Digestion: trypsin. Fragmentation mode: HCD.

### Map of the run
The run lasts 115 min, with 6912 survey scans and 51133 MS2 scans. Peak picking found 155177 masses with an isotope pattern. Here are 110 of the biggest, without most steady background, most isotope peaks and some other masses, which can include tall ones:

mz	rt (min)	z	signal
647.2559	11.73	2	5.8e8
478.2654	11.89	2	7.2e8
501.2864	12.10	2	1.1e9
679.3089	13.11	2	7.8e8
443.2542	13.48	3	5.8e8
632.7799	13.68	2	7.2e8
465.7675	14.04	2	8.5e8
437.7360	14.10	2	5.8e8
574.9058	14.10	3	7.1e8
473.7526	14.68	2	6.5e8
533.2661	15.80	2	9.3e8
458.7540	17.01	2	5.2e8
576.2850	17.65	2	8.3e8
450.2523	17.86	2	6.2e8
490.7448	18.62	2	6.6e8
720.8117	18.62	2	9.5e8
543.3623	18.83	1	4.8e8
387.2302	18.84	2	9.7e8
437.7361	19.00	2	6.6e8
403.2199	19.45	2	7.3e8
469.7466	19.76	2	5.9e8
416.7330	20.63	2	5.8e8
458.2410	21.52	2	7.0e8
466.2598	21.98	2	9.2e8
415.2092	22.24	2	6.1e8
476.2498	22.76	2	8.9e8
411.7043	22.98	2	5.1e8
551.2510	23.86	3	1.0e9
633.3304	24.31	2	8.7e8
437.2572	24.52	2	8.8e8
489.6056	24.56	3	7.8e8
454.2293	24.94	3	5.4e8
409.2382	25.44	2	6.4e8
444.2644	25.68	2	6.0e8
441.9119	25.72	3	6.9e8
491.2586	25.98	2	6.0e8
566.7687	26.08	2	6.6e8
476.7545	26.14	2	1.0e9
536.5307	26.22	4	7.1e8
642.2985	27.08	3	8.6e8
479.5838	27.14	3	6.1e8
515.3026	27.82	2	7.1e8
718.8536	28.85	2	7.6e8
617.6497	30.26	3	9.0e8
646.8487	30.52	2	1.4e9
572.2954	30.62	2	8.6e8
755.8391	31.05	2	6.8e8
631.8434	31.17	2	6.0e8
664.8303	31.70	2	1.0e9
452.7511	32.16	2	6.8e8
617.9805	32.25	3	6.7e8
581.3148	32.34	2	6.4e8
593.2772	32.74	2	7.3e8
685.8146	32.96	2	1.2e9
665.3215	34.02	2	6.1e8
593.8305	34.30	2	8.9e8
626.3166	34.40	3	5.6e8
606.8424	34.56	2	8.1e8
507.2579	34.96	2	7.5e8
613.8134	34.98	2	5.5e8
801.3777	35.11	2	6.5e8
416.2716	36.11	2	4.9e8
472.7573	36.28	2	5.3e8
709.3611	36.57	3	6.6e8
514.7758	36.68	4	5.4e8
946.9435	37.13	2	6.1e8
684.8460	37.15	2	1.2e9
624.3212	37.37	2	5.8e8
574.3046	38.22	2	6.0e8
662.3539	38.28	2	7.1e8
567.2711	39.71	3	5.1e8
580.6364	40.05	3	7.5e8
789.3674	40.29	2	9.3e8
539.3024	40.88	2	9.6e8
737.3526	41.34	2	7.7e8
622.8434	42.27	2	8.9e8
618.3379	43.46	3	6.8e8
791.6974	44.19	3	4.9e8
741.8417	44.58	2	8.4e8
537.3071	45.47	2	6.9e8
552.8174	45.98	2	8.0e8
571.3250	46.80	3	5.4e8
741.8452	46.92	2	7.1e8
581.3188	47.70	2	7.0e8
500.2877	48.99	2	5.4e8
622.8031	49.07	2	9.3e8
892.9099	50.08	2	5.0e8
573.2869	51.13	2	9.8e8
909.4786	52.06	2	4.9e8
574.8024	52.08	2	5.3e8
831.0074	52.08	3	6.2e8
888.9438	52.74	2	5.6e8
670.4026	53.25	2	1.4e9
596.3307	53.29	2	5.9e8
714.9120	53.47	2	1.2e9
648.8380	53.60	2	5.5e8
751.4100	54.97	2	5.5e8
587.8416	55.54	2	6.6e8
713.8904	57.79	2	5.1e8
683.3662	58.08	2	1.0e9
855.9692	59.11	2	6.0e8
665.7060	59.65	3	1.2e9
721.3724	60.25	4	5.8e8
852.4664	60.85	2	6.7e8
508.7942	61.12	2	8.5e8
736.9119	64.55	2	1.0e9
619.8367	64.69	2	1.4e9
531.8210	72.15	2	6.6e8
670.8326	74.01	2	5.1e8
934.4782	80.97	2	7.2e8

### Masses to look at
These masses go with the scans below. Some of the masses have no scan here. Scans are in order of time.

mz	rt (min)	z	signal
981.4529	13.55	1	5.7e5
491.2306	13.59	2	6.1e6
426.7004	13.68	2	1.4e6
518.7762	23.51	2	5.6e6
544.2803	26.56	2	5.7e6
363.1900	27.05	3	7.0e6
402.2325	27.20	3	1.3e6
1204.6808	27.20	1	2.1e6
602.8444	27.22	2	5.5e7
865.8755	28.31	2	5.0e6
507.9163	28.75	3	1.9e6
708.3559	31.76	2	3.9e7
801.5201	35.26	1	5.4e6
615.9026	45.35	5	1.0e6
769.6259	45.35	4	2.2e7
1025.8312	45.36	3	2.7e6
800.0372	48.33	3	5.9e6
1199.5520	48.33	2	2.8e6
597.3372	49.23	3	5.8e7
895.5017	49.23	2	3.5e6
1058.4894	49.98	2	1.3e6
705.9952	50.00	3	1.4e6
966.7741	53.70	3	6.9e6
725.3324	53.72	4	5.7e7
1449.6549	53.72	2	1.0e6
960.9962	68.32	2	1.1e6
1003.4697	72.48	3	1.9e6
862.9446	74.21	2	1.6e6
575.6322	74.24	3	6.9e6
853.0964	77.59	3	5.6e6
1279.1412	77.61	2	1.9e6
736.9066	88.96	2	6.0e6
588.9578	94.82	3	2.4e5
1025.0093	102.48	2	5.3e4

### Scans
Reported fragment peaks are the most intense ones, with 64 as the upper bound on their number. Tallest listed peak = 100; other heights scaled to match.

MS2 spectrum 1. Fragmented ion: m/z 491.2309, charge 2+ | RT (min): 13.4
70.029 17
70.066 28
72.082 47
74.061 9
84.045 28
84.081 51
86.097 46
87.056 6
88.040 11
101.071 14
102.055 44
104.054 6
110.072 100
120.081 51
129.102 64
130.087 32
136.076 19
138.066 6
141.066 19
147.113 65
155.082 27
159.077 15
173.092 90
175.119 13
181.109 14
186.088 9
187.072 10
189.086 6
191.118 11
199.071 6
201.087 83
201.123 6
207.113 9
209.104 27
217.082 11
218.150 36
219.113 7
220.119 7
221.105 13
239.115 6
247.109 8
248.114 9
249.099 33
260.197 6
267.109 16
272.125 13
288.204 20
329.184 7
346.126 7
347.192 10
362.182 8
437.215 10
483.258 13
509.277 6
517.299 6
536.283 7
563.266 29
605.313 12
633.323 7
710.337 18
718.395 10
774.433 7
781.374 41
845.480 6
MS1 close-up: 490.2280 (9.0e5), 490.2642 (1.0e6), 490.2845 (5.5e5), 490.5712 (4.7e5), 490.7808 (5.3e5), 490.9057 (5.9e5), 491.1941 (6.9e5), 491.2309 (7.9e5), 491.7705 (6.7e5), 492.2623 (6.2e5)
Peptide call: AEAFSEEAK (prob. 0.99)
Peaks accounted for: 147.113: y1, 218.150: y2, 347.192: y3, 563.266: y5, 710.337: y6, 781.374: y7, 201.087: b2, 272.125: b3, 129.102: y1-H2O, 130.087: y1-NH3, 201.123: y2-NH3, 329.184: y3-H2O, 173.092: a2, 346.126: internal SEE, 84.045: E-H2O immonium, 84.081: K-NH3 immonium, 102.055: E immonium, 120.081: F immonium

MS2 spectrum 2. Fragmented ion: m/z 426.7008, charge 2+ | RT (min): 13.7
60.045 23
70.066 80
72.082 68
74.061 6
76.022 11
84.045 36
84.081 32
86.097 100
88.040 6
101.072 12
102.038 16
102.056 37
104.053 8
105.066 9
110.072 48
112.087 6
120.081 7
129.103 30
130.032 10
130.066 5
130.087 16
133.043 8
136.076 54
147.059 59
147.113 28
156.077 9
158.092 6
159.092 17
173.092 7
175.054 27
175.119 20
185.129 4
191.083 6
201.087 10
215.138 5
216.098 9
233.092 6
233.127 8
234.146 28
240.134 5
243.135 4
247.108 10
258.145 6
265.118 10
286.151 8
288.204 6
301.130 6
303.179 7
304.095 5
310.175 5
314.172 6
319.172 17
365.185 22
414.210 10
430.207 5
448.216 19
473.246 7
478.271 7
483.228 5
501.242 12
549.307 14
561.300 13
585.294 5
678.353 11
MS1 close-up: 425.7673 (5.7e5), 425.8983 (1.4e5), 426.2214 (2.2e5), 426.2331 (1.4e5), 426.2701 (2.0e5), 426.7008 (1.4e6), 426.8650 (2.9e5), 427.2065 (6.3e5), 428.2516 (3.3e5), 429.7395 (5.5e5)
Peptide call: CAEAIMSK (prob. 0.99)
Peaks accounted for: 147.113: y1, 234.146: y2, 365.185: y3, 478.271: y4, 549.307: y5, 678.353: y6, 175.054: b2, 304.095: b3, 129.103: y1-H2O, 130.087: y1-NH3, 76.022: a1, 147.059: a2, 314.172: internal EAI, 60.045: S immonium, 84.045: E-H2O immonium, 84.081: K-NH3 immonium, 86.097: L/I immonium, 102.056: E immonium, 104.053: M immonium

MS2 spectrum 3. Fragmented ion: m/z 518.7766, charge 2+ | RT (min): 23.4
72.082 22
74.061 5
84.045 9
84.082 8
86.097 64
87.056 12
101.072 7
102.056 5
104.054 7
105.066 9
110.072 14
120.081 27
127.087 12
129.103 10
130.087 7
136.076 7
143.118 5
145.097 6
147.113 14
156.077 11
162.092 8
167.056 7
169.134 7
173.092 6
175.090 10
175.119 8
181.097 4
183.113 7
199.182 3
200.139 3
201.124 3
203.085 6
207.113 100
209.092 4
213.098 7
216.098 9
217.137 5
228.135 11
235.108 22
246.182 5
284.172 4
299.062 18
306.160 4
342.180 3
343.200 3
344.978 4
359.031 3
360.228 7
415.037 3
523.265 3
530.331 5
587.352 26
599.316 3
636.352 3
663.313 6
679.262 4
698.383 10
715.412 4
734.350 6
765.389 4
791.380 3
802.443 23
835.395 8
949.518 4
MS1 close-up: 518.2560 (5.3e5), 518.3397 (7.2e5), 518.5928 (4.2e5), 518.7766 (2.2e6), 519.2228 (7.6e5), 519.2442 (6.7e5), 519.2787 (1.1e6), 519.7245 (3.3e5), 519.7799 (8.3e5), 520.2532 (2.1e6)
Peptide call: SFSQGGINVK (prob. 0.99)
Peaks accounted for: 147.113: y1, 246.182: y2, 360.228: y3, 530.331: y5, 587.352: y6, 715.412: y7, 802.443: y8, 949.518: y9, 235.108: b2, 129.103: y1-H2O, 130.087: y1-NH3, 343.200: y3-NH3, 698.383: y7-NH3, 207.113: a2, 200.139: internal IN-CO, 216.098: internal SQ, 228.135: internal IN, 342.180: internal GGIN, 72.082: V immonium, 84.045: Q-NH3 immonium, 84.082: K-NH3 immonium, 86.097: L/I immonium, 87.056: N immonium, 101.072: Q immonium, 120.081: F immonium

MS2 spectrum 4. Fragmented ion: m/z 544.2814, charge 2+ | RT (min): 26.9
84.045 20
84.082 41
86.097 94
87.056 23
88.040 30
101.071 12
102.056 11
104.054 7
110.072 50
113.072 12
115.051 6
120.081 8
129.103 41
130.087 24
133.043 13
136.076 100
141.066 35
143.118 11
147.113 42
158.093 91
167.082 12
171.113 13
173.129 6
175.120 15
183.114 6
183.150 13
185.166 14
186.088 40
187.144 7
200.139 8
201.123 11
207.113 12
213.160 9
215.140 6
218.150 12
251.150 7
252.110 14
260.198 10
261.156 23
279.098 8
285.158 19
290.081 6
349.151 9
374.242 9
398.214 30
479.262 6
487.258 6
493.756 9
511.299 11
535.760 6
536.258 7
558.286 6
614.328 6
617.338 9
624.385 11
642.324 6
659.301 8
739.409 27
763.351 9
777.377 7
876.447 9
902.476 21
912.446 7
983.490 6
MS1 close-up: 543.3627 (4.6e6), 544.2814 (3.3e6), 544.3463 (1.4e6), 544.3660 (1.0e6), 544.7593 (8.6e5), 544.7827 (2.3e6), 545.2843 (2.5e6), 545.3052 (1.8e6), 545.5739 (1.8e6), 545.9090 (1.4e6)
Peptide call: NAYDLLHNK (prob. 0.99)
Peaks accounted for: 147.113: y1, 261.156: y2, 398.214: y3, 511.299: y4, 624.385: y5, 739.409: y6, 902.476: y7, 487.258: y8²⁺, 186.088: b2, 349.151: b3, 129.103: y1-H2O, 130.087: y1-NH3, 87.056: a1, 158.093: a2, 251.150: internal LH, 252.110: internal HN, 279.098: internal YD, 479.262: internal DLLH, 84.082: K-NH3 immonium, 86.097: L/I immonium, 88.040: D immonium, 110.072: H immonium, 136.076: Y immonium

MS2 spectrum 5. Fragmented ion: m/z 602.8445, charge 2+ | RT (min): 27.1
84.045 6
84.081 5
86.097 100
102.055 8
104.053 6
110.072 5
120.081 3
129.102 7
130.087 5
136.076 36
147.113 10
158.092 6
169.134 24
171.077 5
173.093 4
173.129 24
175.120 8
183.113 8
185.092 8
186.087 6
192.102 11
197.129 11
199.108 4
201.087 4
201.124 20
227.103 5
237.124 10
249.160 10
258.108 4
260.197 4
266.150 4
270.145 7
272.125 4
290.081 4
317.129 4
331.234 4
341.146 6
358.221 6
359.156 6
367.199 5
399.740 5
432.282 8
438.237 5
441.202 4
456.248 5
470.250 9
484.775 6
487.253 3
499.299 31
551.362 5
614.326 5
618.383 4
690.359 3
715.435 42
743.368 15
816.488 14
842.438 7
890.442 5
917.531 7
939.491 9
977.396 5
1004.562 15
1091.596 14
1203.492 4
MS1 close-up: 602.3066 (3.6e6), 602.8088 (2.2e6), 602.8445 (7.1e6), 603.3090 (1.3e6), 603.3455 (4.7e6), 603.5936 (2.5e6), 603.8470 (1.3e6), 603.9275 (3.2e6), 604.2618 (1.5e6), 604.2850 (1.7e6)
Peptide call: ISSTTPSVTALK (prob. 0.99)
Peaks accounted for: 147.113: y1, 260.197: y2, 331.234: y3, 432.282: y4, 618.383: y6, 715.435: y7, 358.221: y7²⁺, 816.488: y8, 917.531: y9, 1004.562: y10, 1091.596: y11, 201.124: b2, 129.102: y1-H2O, 130.087: y1-NH3, 399.740: y8-H2O²⁺, 183.113: b2-H2O, 270.145: b3-H2O, 173.129: a2, 173.093: internal TA, 185.092: internal PS, 199.108: internal TP, 456.248: internal PSVTA, 84.081: K-NH3 immonium, 86.097: L/I immonium
Probably co-isolated: YTPVEDPNLR [z=2] - 175.120: y1, 499.299: y4, 614.326: y5, 743.368: y6, 842.438: y7, 939.491: y8

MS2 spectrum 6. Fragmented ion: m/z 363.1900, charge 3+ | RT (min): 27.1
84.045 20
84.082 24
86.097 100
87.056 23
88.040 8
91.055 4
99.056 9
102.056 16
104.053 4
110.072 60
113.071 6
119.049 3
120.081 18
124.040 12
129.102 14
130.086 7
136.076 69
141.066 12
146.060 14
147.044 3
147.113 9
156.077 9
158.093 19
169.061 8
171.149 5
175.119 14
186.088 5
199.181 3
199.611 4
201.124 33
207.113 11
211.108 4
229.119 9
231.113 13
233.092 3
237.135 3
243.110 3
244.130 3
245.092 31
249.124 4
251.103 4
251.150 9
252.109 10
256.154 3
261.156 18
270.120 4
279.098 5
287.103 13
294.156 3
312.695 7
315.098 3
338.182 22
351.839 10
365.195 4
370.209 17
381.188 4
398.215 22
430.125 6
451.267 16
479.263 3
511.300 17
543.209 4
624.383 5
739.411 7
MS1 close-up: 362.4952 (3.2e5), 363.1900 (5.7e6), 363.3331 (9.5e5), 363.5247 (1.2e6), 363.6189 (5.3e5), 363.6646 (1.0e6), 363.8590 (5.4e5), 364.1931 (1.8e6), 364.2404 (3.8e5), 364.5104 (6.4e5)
The same neutral mass as scan 4, at another charge and at about the same time. Recurring here: scan 4's b2, y1, y2, y3, y4, y5 and y6.
Peptide call: NAYDLLHNK (prob. 0.99)
Peaks accounted for: 147.113: y1, 261.156: y2, 398.215: y3, 199.611: y3²⁺, 511.300: y4, 256.154: y4²⁺, 624.383: y5, 312.695: y5²⁺, 739.411: y6, 370.209: y6²⁺, 186.088: b2, 129.102: y1-H2O, 130.086: y1-NH3, 244.130: y2-NH3, 381.188: y3-NH3, 169.061: b2-NH3, 87.056: a1, 158.093: a2, 201.124: internal DL-CO, 229.119: internal DL, 251.103: internal YD-CO, 251.150: internal LH, 252.109: internal HN, 279.098: internal YD, 365.195: internal LHN, 479.263: internal DLLH, 84.082: K-NH3 immonium, 86.097: L/I immonium, 88.040: D immonium, 110.072: H immonium, 136.076: Y immonium

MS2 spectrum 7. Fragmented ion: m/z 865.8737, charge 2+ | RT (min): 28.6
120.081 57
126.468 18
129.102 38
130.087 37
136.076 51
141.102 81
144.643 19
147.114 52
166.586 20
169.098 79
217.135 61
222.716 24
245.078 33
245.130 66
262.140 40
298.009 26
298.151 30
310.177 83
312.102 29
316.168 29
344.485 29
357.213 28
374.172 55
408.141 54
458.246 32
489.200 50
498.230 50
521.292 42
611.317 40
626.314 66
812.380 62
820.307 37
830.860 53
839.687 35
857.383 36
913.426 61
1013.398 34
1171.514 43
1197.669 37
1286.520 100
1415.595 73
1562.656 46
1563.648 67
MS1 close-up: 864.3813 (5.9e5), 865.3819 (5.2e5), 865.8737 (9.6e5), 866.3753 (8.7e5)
Peptide call: APFEDEETGESGTAYK (prob. 0.99)
Peaks accounted for: 147.114: y1, 310.177: y2, 626.314: y6, 812.380: y8, 913.426: y9, 1171.514: y11, 1415.595: y13, 1562.656: y14, 169.098: b2, 316.168: b3, 129.102: y1-H2O, 130.087: y1-NH3, 298.151: b3-H2O, 141.102: a2, 217.135: internal PF-CO, 245.078: internal ED, 245.130: internal PF, 374.172: internal PFE, 489.200: internal PFED, 120.081: F immonium, 136.076: Y immonium, 1563.648: y14 13C

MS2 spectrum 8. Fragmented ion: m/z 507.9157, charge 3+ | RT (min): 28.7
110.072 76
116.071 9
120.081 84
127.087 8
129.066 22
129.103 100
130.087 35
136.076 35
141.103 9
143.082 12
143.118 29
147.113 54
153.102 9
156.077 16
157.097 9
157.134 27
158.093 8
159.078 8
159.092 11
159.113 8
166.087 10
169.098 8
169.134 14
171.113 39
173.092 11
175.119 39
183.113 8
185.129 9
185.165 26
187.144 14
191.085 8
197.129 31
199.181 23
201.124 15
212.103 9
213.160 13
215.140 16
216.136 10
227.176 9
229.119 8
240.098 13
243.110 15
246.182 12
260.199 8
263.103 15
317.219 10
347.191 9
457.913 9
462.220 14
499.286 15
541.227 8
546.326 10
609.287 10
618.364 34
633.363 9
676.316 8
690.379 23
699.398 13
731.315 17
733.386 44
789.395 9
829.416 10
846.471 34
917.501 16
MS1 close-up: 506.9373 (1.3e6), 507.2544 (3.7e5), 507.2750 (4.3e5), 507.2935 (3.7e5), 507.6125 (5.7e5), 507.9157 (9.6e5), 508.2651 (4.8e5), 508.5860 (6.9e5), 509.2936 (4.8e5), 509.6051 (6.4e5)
Peptide call: no confident match

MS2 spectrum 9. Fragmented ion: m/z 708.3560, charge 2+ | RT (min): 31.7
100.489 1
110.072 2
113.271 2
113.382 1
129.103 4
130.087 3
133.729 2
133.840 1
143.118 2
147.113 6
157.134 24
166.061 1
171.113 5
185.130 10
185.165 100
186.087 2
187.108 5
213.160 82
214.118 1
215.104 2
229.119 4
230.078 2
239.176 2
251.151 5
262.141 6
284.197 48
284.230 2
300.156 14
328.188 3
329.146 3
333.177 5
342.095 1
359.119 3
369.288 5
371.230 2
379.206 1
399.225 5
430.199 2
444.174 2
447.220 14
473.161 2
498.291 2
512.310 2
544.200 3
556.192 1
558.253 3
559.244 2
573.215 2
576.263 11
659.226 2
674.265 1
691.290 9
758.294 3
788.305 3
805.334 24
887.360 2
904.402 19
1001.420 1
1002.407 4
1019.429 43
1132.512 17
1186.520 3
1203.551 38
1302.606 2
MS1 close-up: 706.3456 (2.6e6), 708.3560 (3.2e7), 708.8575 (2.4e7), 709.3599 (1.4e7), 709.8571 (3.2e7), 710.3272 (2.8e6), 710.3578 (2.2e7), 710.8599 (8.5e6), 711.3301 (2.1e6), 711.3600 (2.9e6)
Peptide call: LVAIDVNDENADK (prob. 0.99)
Peaks accounted for: 147.113: y1, 262.141: y2, 333.177: y3, 447.220: y4, 576.263: y5, 691.290: y6, 805.334: y7, 904.402: y8, 1019.429: y9, 1132.512: y10, 1203.551: y11, 213.160: b2, 284.197: b3, 512.310: b5, 129.103: y1-H2O, 130.087: y1-NH3, 430.199: y4-NH3, 558.253: y5-H2O, 674.265: y6-NH3, 788.305: y7-NH3, 1001.420: y9-H2O, 1002.407: y9-NH3, 1186.520: y11-NH3, 185.165: a2, 143.118: internal VA-CO, 157.134: internal AI-CO, 171.113: internal VA, 185.130: internal AI, 186.087: internal NA, 187.108: internal DV-CO, 214.118: internal VN, 215.104: internal DV, 229.119: internal ID, 230.078: internal ND, 300.156: internal AID, 328.188: internal IDV, 329.146: internal DVN, 359.119: internal NDE, 399.225: internal VAID, 444.174: internal DVND, 473.161: internal NDEN

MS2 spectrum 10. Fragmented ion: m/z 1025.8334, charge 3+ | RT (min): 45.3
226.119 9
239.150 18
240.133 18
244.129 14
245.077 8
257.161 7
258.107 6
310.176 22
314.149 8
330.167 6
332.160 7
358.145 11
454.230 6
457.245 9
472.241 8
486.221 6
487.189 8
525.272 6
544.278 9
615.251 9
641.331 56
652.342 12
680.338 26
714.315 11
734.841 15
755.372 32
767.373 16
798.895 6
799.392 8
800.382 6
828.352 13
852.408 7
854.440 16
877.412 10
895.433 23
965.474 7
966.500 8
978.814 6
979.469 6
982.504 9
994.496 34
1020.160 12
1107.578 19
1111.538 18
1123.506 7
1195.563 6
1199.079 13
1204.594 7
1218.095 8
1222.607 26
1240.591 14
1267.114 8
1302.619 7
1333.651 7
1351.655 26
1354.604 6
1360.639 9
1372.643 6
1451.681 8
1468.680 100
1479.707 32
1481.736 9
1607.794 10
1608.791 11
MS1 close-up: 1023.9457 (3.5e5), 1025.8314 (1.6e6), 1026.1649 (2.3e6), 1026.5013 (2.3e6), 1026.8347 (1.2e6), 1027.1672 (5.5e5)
Peptide call: AATLDAHSQVLDEQKPMEEQVNPSFYK (prob. 0.99)
Peaks accounted for: 310.176: y2, 457.245: y3, 544.278: y4, 641.331: y5, 755.372: y6, 854.440: y7, 982.504: y8, 1111.538: y9, 1240.591: y10, 1468.680: y12, 734.841: y12²⁺, 798.895: y13²⁺, 1267.114: y21²⁺, 1302.619: y22²⁺, 244.129: b3, 472.241: b5, 680.338: b7, 767.373: b8, 895.433: b9, 994.496: b10, 1107.578: b11, 1222.607: b12, 1351.655: b13, 1479.707: b14, 1607.794: b15, 1218.095: b22²⁺, 965.474: y8-NH3, 1354.604: y11-NH3, 226.119: b3-H2O, 454.230: b5-H2O, 525.272: b6-H2O, 877.412: b9-H2O, 1204.594: b12-H2O, 1333.651: b13-H2O, 652.342: a7, 966.500: a10, 1020.160: p-NH3³⁺, 245.077: internal DE, 257.161: internal QK, 258.107: internal EQ, 314.149: internal PSF-H2O, 330.167: internal TLD, 332.160: internal PSF, 358.145: internal PME, 486.221: internal LDEQ, 487.189: internal PMEE, 714.315: internal PMEEQV, 799.392: y13²⁺ 13C, 1608.791: b15 13C

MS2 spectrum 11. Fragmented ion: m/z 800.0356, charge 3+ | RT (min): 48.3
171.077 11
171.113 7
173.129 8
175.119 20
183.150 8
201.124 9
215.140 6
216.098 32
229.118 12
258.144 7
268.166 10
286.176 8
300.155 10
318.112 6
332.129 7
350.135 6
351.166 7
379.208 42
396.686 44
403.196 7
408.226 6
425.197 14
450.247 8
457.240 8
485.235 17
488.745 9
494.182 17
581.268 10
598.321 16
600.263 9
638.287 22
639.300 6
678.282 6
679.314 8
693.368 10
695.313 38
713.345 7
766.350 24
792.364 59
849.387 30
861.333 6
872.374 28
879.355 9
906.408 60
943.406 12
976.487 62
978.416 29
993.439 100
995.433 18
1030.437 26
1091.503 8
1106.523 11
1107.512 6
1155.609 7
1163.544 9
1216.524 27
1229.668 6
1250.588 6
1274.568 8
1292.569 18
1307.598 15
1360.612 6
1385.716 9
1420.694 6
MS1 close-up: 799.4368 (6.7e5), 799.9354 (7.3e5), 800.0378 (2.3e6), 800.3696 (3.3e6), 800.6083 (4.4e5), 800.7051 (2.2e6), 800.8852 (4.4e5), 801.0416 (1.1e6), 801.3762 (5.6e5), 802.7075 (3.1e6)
Peptide call: SGAYDPSSGGVIGSGISGGPGGSDFGR (prob. 0.99)
Peaks accounted for: 175.119: y1, 379.208: y3, 581.268: y5, 638.287: y6, 695.313: y7, 792.364: y8, 396.686: y8²⁺, 849.387: y9, 425.197: y9²⁺, 906.408: y10, 993.439: y11, 1106.523: y12, 1163.544: y13, 1250.588: y14, 1307.598: y15, 1420.694: y16, 216.098: b3, 879.355: b10, 978.416: b11, 1091.503: b12, 1292.569: b15, 861.333: b10-H2O, 1274.568: b15-H2O, 171.113: internal IG, 173.129: internal IS-CO, 201.124: internal IS, 258.144: internal IGS, 350.135: internal AYD, 485.235: internal PSSGGV

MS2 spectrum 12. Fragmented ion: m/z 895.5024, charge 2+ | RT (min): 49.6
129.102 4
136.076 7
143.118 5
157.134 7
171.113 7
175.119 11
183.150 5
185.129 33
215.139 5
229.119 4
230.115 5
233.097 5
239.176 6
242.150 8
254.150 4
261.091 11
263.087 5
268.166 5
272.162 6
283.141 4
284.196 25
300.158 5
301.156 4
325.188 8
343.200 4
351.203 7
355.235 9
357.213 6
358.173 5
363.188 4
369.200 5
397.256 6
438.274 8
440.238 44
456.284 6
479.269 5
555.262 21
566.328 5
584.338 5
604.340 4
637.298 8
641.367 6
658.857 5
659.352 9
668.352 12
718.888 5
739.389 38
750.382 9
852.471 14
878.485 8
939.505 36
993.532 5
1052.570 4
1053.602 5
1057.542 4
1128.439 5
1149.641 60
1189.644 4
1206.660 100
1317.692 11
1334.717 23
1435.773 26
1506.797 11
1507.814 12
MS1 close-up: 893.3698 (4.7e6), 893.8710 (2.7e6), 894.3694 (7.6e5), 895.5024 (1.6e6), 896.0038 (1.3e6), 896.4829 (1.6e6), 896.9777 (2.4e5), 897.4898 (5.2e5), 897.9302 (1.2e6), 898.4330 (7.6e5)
Peptide call: IAVATQGPISIAIDAGHR (prob. 0.99)
Peaks accounted for: 175.119: y1, 369.200: y3, 440.238: y4, 555.262: y5, 668.352: y6, 739.389: y7, 852.471: y8, 939.505: y9, 1149.641: y11, 1206.660: y12, 1334.717: y13, 1435.773: y14, 1506.797: y15, 185.129: b2, 284.196: b3, 355.235: b4, 456.284: b5, 584.338: b6, 641.367: b7, 1189.644: y12-NH3, 1317.692: y13-NH3, 658.857: y13-H2O²⁺, 659.352: y13-NH3²⁺, 438.274: b5-H2O, 566.328: b6-H2O, 157.134: a2, 143.118: internal AV-CO, 171.113: internal AV, 229.119: internal ID, 230.115: internal TQ, 242.150: internal AVA, 254.150: internal VAT-H2O, 268.166: internal GPI, 272.162: internal VAT, 283.141: internal QGP, 300.158: internal AID, 343.200: internal AVAT, 358.173: internal ATQG, 1507.814: y15 13C

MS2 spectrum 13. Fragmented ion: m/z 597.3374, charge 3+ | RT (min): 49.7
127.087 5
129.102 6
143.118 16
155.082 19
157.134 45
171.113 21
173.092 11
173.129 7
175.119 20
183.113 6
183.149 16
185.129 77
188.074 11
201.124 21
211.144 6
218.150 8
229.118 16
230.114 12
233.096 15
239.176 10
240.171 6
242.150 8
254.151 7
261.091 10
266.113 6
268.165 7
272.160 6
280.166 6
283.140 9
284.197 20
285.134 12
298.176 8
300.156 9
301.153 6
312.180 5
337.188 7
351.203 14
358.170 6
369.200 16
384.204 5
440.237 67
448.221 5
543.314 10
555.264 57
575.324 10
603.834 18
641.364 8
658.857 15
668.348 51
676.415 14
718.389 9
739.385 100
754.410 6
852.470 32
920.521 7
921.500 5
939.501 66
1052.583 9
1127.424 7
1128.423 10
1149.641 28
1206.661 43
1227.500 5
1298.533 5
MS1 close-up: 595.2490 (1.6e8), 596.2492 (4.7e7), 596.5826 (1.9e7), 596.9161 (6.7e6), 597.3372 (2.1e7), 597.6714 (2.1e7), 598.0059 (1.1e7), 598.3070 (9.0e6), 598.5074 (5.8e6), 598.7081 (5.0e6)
Same neutral mass as scan 12, at another charge and at about the same time. Recurring here: scan 12's y4, y5, y6, y7, y8, y9, y11 and y12.
Peptide call: IAVATQGPISIAIDAGHR (prob. 0.99)
Peaks accounted for: 175.119: y1, 312.180: y2, 369.200: y3, 440.237: y4, 555.264: y5, 668.348: y6, 739.385: y7, 852.470: y8, 939.501: y9, 1052.583: y10, 1149.641: y11, 575.324: y11²⁺, 1206.661: y12, 603.834: y12²⁺, 718.389: y14²⁺, 185.129: b2, 284.197: b3, 641.364: b7, 658.857: y13-H2O²⁺, 920.521: b10-H2O, 921.500: b10-NH3, 157.134: a2, 127.087: internal GP-CO, 143.118: internal AV-CO, 155.082: internal GP, 171.113: internal AV, 173.092: internal AT, 173.129: internal IS-CO, 183.113: internal IS-H2O, 183.149: internal PI-CO, 201.124: internal IS, 211.144: internal PI, 229.118: internal ID, 230.114: internal TQ, 242.150: internal AVA, 254.151: internal VAT-H2O, 268.165: internal GPI, 272.160: internal VAT, 280.166: internal PIS-H2O, 283.140: internal QGP, 298.176: internal PIS, 300.156: internal AID, 301.153: internal ATQ, 358.170: internal ATQG

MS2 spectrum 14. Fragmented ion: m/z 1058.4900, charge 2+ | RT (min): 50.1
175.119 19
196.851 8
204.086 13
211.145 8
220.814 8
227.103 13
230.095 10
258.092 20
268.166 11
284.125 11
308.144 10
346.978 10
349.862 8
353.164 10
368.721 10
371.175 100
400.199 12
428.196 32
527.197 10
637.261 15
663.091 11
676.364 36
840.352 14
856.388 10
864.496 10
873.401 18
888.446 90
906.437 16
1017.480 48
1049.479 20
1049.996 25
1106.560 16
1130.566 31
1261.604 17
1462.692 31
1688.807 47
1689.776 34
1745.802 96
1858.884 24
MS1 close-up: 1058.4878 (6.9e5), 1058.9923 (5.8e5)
Peptide call: C[Carbamidomethyl]PIGPESNMLEPDTELASR (prob. 0.99)
Peaks accounted for: 175.119: y1, 676.364: y6, 888.446: y8, 1017.480: y9, 1130.566: y10, 1261.604: y11, 1462.692: y13, 1688.807: y15, 1745.802: y16, 873.401: y16²⁺, 1858.884: y17, 258.092: b2, 371.175: b3, 428.196: b4, 353.164: b3-H2O, 230.095: a2, 400.199: a4, 1049.479: p-H2O²⁺, 211.145: internal PI, 227.103: internal PE, 268.166: internal PIG, 284.125: internal GPE

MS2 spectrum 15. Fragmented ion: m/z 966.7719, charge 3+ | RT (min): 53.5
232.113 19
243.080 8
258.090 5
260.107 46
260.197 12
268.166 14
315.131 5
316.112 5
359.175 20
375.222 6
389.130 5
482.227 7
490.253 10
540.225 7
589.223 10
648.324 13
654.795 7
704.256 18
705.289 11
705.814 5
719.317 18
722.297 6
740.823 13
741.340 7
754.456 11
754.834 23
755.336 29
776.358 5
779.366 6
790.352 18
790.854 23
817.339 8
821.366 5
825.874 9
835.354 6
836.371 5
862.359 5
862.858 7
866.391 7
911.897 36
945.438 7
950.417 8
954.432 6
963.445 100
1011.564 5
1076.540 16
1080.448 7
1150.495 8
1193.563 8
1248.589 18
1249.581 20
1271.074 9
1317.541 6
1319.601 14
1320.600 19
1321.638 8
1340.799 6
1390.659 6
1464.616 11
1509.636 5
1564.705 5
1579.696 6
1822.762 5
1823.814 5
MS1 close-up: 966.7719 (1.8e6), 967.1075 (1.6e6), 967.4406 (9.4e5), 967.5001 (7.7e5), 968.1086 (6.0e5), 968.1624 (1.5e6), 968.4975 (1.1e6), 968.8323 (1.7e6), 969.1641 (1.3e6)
Peptide call: VC[Carbamidomethyl]VFGDQHHLDEAAAGDIPSMSADDLK (prob. 0.99)
Peaks accounted for: 260.197: y2, 375.222: y3, 490.253: y4, 648.324: y6, 779.366: y7, 866.391: y8, 963.445: y9, 482.227: y9²⁺, 1076.540: y10, 1248.589: y12, 1319.601: y13, 1390.659: y14, 260.107: b2, 359.175: b3, 1193.563: b10, 654.795: b11²⁺, 719.317: b12²⁺, 754.834: b13²⁺, 1579.696: b14, 790.352: b14²⁺, 825.874: b15²⁺, 1822.762: b17, 911.897: b17²⁺, 945.438: y9-H2O, 232.113: a2, 315.131: internal AAGD, 316.112: internal DEA, 389.130: internal SADD, 755.336: b13²⁺ 13C, 790.854: b14²⁺ 13C, 1320.600: y13 13C

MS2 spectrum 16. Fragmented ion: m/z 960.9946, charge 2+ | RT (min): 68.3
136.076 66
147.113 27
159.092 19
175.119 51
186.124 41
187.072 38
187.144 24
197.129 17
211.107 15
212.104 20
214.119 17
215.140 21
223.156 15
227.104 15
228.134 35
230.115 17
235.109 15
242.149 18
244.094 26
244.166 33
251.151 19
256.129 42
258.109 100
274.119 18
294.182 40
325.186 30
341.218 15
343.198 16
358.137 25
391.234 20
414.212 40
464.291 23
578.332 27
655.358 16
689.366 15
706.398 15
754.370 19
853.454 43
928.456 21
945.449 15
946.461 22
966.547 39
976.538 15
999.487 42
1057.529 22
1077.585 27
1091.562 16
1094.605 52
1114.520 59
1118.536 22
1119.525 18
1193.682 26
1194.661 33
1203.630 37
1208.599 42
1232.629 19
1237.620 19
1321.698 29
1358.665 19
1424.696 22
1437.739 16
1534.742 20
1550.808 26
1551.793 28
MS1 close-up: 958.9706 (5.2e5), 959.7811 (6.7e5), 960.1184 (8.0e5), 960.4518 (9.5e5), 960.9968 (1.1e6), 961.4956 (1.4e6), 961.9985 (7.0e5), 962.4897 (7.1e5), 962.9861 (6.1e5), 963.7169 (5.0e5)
Peptide call: ADAINDQVQLFQNGIFK (prob. 0.99)
Peaks accounted for: 147.113: y1, 294.182: y2, 464.291: y4, 578.332: y5, 706.398: y6, 853.454: y7, 966.547: y8, 1094.605: y9, 1193.682: y10, 1550.808: y13, 187.072: b2, 258.109: b3, 689.366: y6-NH3, 1077.585: y9-NH3, 230.115: a3, 341.218: internal VQL, 358.137: internal NDQ

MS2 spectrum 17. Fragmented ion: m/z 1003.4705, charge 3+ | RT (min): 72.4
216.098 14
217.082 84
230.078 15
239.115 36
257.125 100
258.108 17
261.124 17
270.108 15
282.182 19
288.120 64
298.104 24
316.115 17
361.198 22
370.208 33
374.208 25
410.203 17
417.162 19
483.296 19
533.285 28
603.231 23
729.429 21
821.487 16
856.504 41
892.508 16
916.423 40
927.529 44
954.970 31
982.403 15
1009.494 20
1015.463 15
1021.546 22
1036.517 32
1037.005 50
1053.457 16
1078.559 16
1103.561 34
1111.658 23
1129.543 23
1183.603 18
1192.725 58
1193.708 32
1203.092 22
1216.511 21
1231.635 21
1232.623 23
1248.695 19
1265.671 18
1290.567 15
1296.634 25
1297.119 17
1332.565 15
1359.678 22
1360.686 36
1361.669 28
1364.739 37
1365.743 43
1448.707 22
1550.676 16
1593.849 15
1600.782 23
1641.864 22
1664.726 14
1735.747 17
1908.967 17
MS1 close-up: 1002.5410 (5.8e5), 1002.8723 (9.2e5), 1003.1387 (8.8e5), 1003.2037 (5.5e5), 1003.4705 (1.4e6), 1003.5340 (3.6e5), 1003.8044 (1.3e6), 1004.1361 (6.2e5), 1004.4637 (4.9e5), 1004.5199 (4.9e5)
Peptide call: none found
Some peaks fit a peptide that may have been co-isolated: LWQLLHTEPFVPALGAQTGNQAVQMVR [z=3] - 533.285: y4, 892.508: b7, 1021.546: b8, 1103.561: y10, 1265.671: b10, 1359.678: y13, 1364.739: b11

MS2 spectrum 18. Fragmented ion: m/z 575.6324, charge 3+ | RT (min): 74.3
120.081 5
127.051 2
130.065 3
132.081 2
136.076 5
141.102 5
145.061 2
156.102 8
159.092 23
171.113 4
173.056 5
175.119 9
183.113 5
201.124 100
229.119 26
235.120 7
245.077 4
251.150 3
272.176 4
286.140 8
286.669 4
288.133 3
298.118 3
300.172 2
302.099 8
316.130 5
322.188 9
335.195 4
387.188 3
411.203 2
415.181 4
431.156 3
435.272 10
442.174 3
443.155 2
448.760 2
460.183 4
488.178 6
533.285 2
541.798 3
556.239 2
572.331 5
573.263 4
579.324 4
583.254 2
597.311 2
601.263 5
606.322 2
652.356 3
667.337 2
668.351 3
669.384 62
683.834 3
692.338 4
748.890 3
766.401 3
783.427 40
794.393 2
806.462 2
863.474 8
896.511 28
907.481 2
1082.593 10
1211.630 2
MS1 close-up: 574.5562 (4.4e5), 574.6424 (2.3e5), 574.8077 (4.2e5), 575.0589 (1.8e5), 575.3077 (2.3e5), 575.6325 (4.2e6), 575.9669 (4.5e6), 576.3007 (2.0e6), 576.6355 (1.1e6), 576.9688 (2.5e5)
Peptide call: DILGDEWLNPHLFR (prob. 0.99)
Peaks accounted for: 175.119: y1, 322.188: y2, 435.272: y3, 572.331: y4, 286.669: y4²⁺, 669.384: y5, 335.195: y5²⁺, 783.427: y6, 896.511: y7, 448.760: y7²⁺, 1082.593: y8, 541.798: y8²⁺, 1211.630: y9, 606.322: y9²⁺, 692.338: y11²⁺, 748.890: y12²⁺, 229.119: b2, 652.356: y5-NH3, 766.401: y6-NH3, 533.285: y8-NH3²⁺, 597.311: y9-H2O²⁺, 683.834: y11-NH3²⁺, 201.124: a2, 145.061: internal GD-CO, 171.113: internal LG, 173.056: internal GD, 235.120: internal PH, 245.077: internal DE, 251.150: internal HL, 272.176: internal WL-CO, 286.140: internal LGD, 288.133: internal EW-CO, 298.118: internal EW-H2O, 300.172: internal WL, 302.099: internal GDE, 316.130: internal EW, 415.181: internal LGDE, 431.156: internal DEW, 488.178: internal GDEW, 120.081: F immonium, 159.092: W immonium

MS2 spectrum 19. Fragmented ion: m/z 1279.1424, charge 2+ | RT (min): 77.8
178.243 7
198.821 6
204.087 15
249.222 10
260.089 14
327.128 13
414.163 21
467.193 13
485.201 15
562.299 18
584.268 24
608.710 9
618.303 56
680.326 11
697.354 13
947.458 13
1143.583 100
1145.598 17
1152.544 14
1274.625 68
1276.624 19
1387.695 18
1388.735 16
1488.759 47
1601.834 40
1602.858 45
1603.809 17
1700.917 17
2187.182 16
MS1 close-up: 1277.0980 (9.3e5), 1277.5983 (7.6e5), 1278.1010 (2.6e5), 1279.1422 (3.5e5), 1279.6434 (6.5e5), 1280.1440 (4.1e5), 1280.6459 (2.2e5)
Peptide call: DSGLPDNSAVLTIMPVTLDTPMNR (prob. 0.90)
Peaks accounted for: 618.303: y5, 947.458: y8, 1143.583: y10, 1274.625: y11, 1387.695: y12, 1488.759: y13, 1601.834: y14, 1700.917: y15, 260.089: b3, 1152.544: b12-H2O, 327.128: internal PDN, 414.163: internal PDNS, 485.201: internal PDNSA, 584.268: internal PDNSAV

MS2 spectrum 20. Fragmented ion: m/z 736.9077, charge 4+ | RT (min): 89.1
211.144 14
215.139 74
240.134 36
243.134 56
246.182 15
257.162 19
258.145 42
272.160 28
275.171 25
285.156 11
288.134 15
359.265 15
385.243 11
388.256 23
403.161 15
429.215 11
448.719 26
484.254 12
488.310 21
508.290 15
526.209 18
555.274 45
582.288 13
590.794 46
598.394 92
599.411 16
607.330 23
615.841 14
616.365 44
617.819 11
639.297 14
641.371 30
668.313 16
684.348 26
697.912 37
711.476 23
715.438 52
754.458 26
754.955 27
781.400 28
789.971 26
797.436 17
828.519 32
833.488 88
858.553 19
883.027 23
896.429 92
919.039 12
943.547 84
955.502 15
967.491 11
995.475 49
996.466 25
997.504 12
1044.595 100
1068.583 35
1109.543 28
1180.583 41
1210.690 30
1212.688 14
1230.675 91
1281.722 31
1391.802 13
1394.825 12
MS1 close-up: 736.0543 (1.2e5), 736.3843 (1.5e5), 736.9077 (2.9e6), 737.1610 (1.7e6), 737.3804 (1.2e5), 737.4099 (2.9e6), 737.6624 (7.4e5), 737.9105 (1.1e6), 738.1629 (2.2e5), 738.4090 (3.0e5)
Peptide call: ASVLHC[Carbamidomethyl]IDVNAVSALLASQHFLPLLQK (prob. 0.99)
Peaks accounted for: 275.171: y2, 388.256: y3, 598.394: y5, 711.476: y6, 858.553: y7, 1210.690: y10, 1281.722: y11, 641.371: y11²⁺, 1394.825: y12, 697.912: y12²⁺, 754.458: y13²⁺, 789.971: y14²⁺, 833.488: y15²⁺, 883.027: y16²⁺, 258.145: b3, 508.290: b5, 668.313: b6, 781.400: b7, 896.429: b8, 448.719: b8²⁺, 1109.543: b10, 555.274: b10²⁺, 1180.583: b11, 590.794: b11²⁺, 257.162: y2-H2O, 240.134: b3-H2O, 211.144: internal LP, 272.160: internal SAL, 285.156: internal VNA, 385.243: internal SALL, 526.209: internal HC[Carbamidomethyl]ID, 754.955: y13²⁺ 13C
Probably co-isolated: LEWTDLVQELVK [z=2] - 243.134: b2, 246.182: y2, 359.265: y3, 429.215: b3, 488.310: y4, 616.365: y5, 715.438: y6, 828.519: y7, 943.547: y8, 1044.595: y9, 1230.675: y10

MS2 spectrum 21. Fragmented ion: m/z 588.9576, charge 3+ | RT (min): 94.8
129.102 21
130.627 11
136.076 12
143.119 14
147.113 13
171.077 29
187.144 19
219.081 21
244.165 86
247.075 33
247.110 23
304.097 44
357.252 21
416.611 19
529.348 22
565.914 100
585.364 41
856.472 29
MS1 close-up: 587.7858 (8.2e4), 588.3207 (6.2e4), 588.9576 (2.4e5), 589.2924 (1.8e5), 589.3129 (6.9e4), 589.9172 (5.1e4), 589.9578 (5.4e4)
Peptide call: DMGLMDVFGDVIDIPK (prob. 0.90)
Peaks accounted for: 147.113: y1, 244.165: y2, 357.252: y3, 585.364: y5, 856.472: y8, 247.075: b2, 304.097: b3, 129.102: y1-H2O, 219.081: a2

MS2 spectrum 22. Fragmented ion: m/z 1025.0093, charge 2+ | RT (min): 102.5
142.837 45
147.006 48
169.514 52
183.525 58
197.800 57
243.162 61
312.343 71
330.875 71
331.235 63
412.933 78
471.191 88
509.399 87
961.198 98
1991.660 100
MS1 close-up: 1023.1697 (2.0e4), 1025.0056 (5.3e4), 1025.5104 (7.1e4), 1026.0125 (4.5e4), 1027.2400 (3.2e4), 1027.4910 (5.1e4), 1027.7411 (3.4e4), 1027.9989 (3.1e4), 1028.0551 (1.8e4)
Peptide call: [Gln->pyro-Glu]-QMDLLQHFYETTLDALK (prob. 0.60); alternatively other (prob. 0.40)
Peaks accounted for: 331.235: y3, 471.191: b4

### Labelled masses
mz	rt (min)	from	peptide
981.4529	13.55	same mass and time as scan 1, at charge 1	AEAFSEEAK
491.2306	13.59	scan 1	AEAFSEEAK
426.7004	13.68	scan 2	CAEAIMSK
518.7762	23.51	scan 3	SFSQGGINVK
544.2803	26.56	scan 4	NAYDLLHNK
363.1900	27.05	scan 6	NAYDLLHNK
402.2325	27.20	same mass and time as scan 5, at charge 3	ISSTTPSVTALK
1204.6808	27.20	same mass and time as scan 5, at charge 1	ISSTTPSVTALK
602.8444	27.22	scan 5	ISSTTPSVTALK
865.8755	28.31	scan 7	APFEDEETGESGTAYK
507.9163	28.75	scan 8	not assigned
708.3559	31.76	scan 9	LVAIDVNDENADK
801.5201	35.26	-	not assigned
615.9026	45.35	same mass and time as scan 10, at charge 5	AATLDAHSQVLDEQKPMEEQVNPSFYK
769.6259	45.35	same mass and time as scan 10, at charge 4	AATLDAHSQVLDEQKPMEEQVNPSFYK
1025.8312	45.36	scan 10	AATLDAHSQVLDEQKPMEEQVNPSFYK
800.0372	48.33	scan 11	SGAYDPSSGGVIGSGISGGPGGSDFGR
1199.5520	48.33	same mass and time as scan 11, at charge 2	SGAYDPSSGGVIGSGISGGPGGSDFGR
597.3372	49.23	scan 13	IAVATQGPISIAIDAGHR
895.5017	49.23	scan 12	IAVATQGPISIAIDAGHR
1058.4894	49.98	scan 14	C[Carbamidomethyl]PIGPESNMLEPDTELASR
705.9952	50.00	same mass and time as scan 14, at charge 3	C[Carbamidomethyl]PIGPESNMLEPDTELASR
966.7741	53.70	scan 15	VC[Carbamidomethyl]VFGDQHHLDEAAAGDIPSMSADDLK
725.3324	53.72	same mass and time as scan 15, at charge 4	VC[Carbamidomethyl]VFGDQHHLDEAAAGDIPSMSADDLK
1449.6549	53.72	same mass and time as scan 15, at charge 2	VC[Carbamidomethyl]VFGDQHHLDEAAAGDIPSMSADDLK
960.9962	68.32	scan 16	ADAINDQVQLFQNGIFK
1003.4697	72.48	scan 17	not assigned
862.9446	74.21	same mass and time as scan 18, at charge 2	DILGDEWLNPHLFR
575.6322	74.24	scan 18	DILGDEWLNPHLFR
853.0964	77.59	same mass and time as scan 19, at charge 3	DSGLPDNSAVLTIMPVTLDTPMNR
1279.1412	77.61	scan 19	DSGLPDNSAVLTIMPVTLDTPMNR
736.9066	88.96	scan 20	ASVLHC[Carbamidomethyl]IDVNAVSALLASQHFLPLLQK
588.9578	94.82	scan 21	DMGLMDVFGDVIDIPK
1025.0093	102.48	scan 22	[Gln->pyro-Glu]-QMDLLQHFYETTLDALK (uncertain)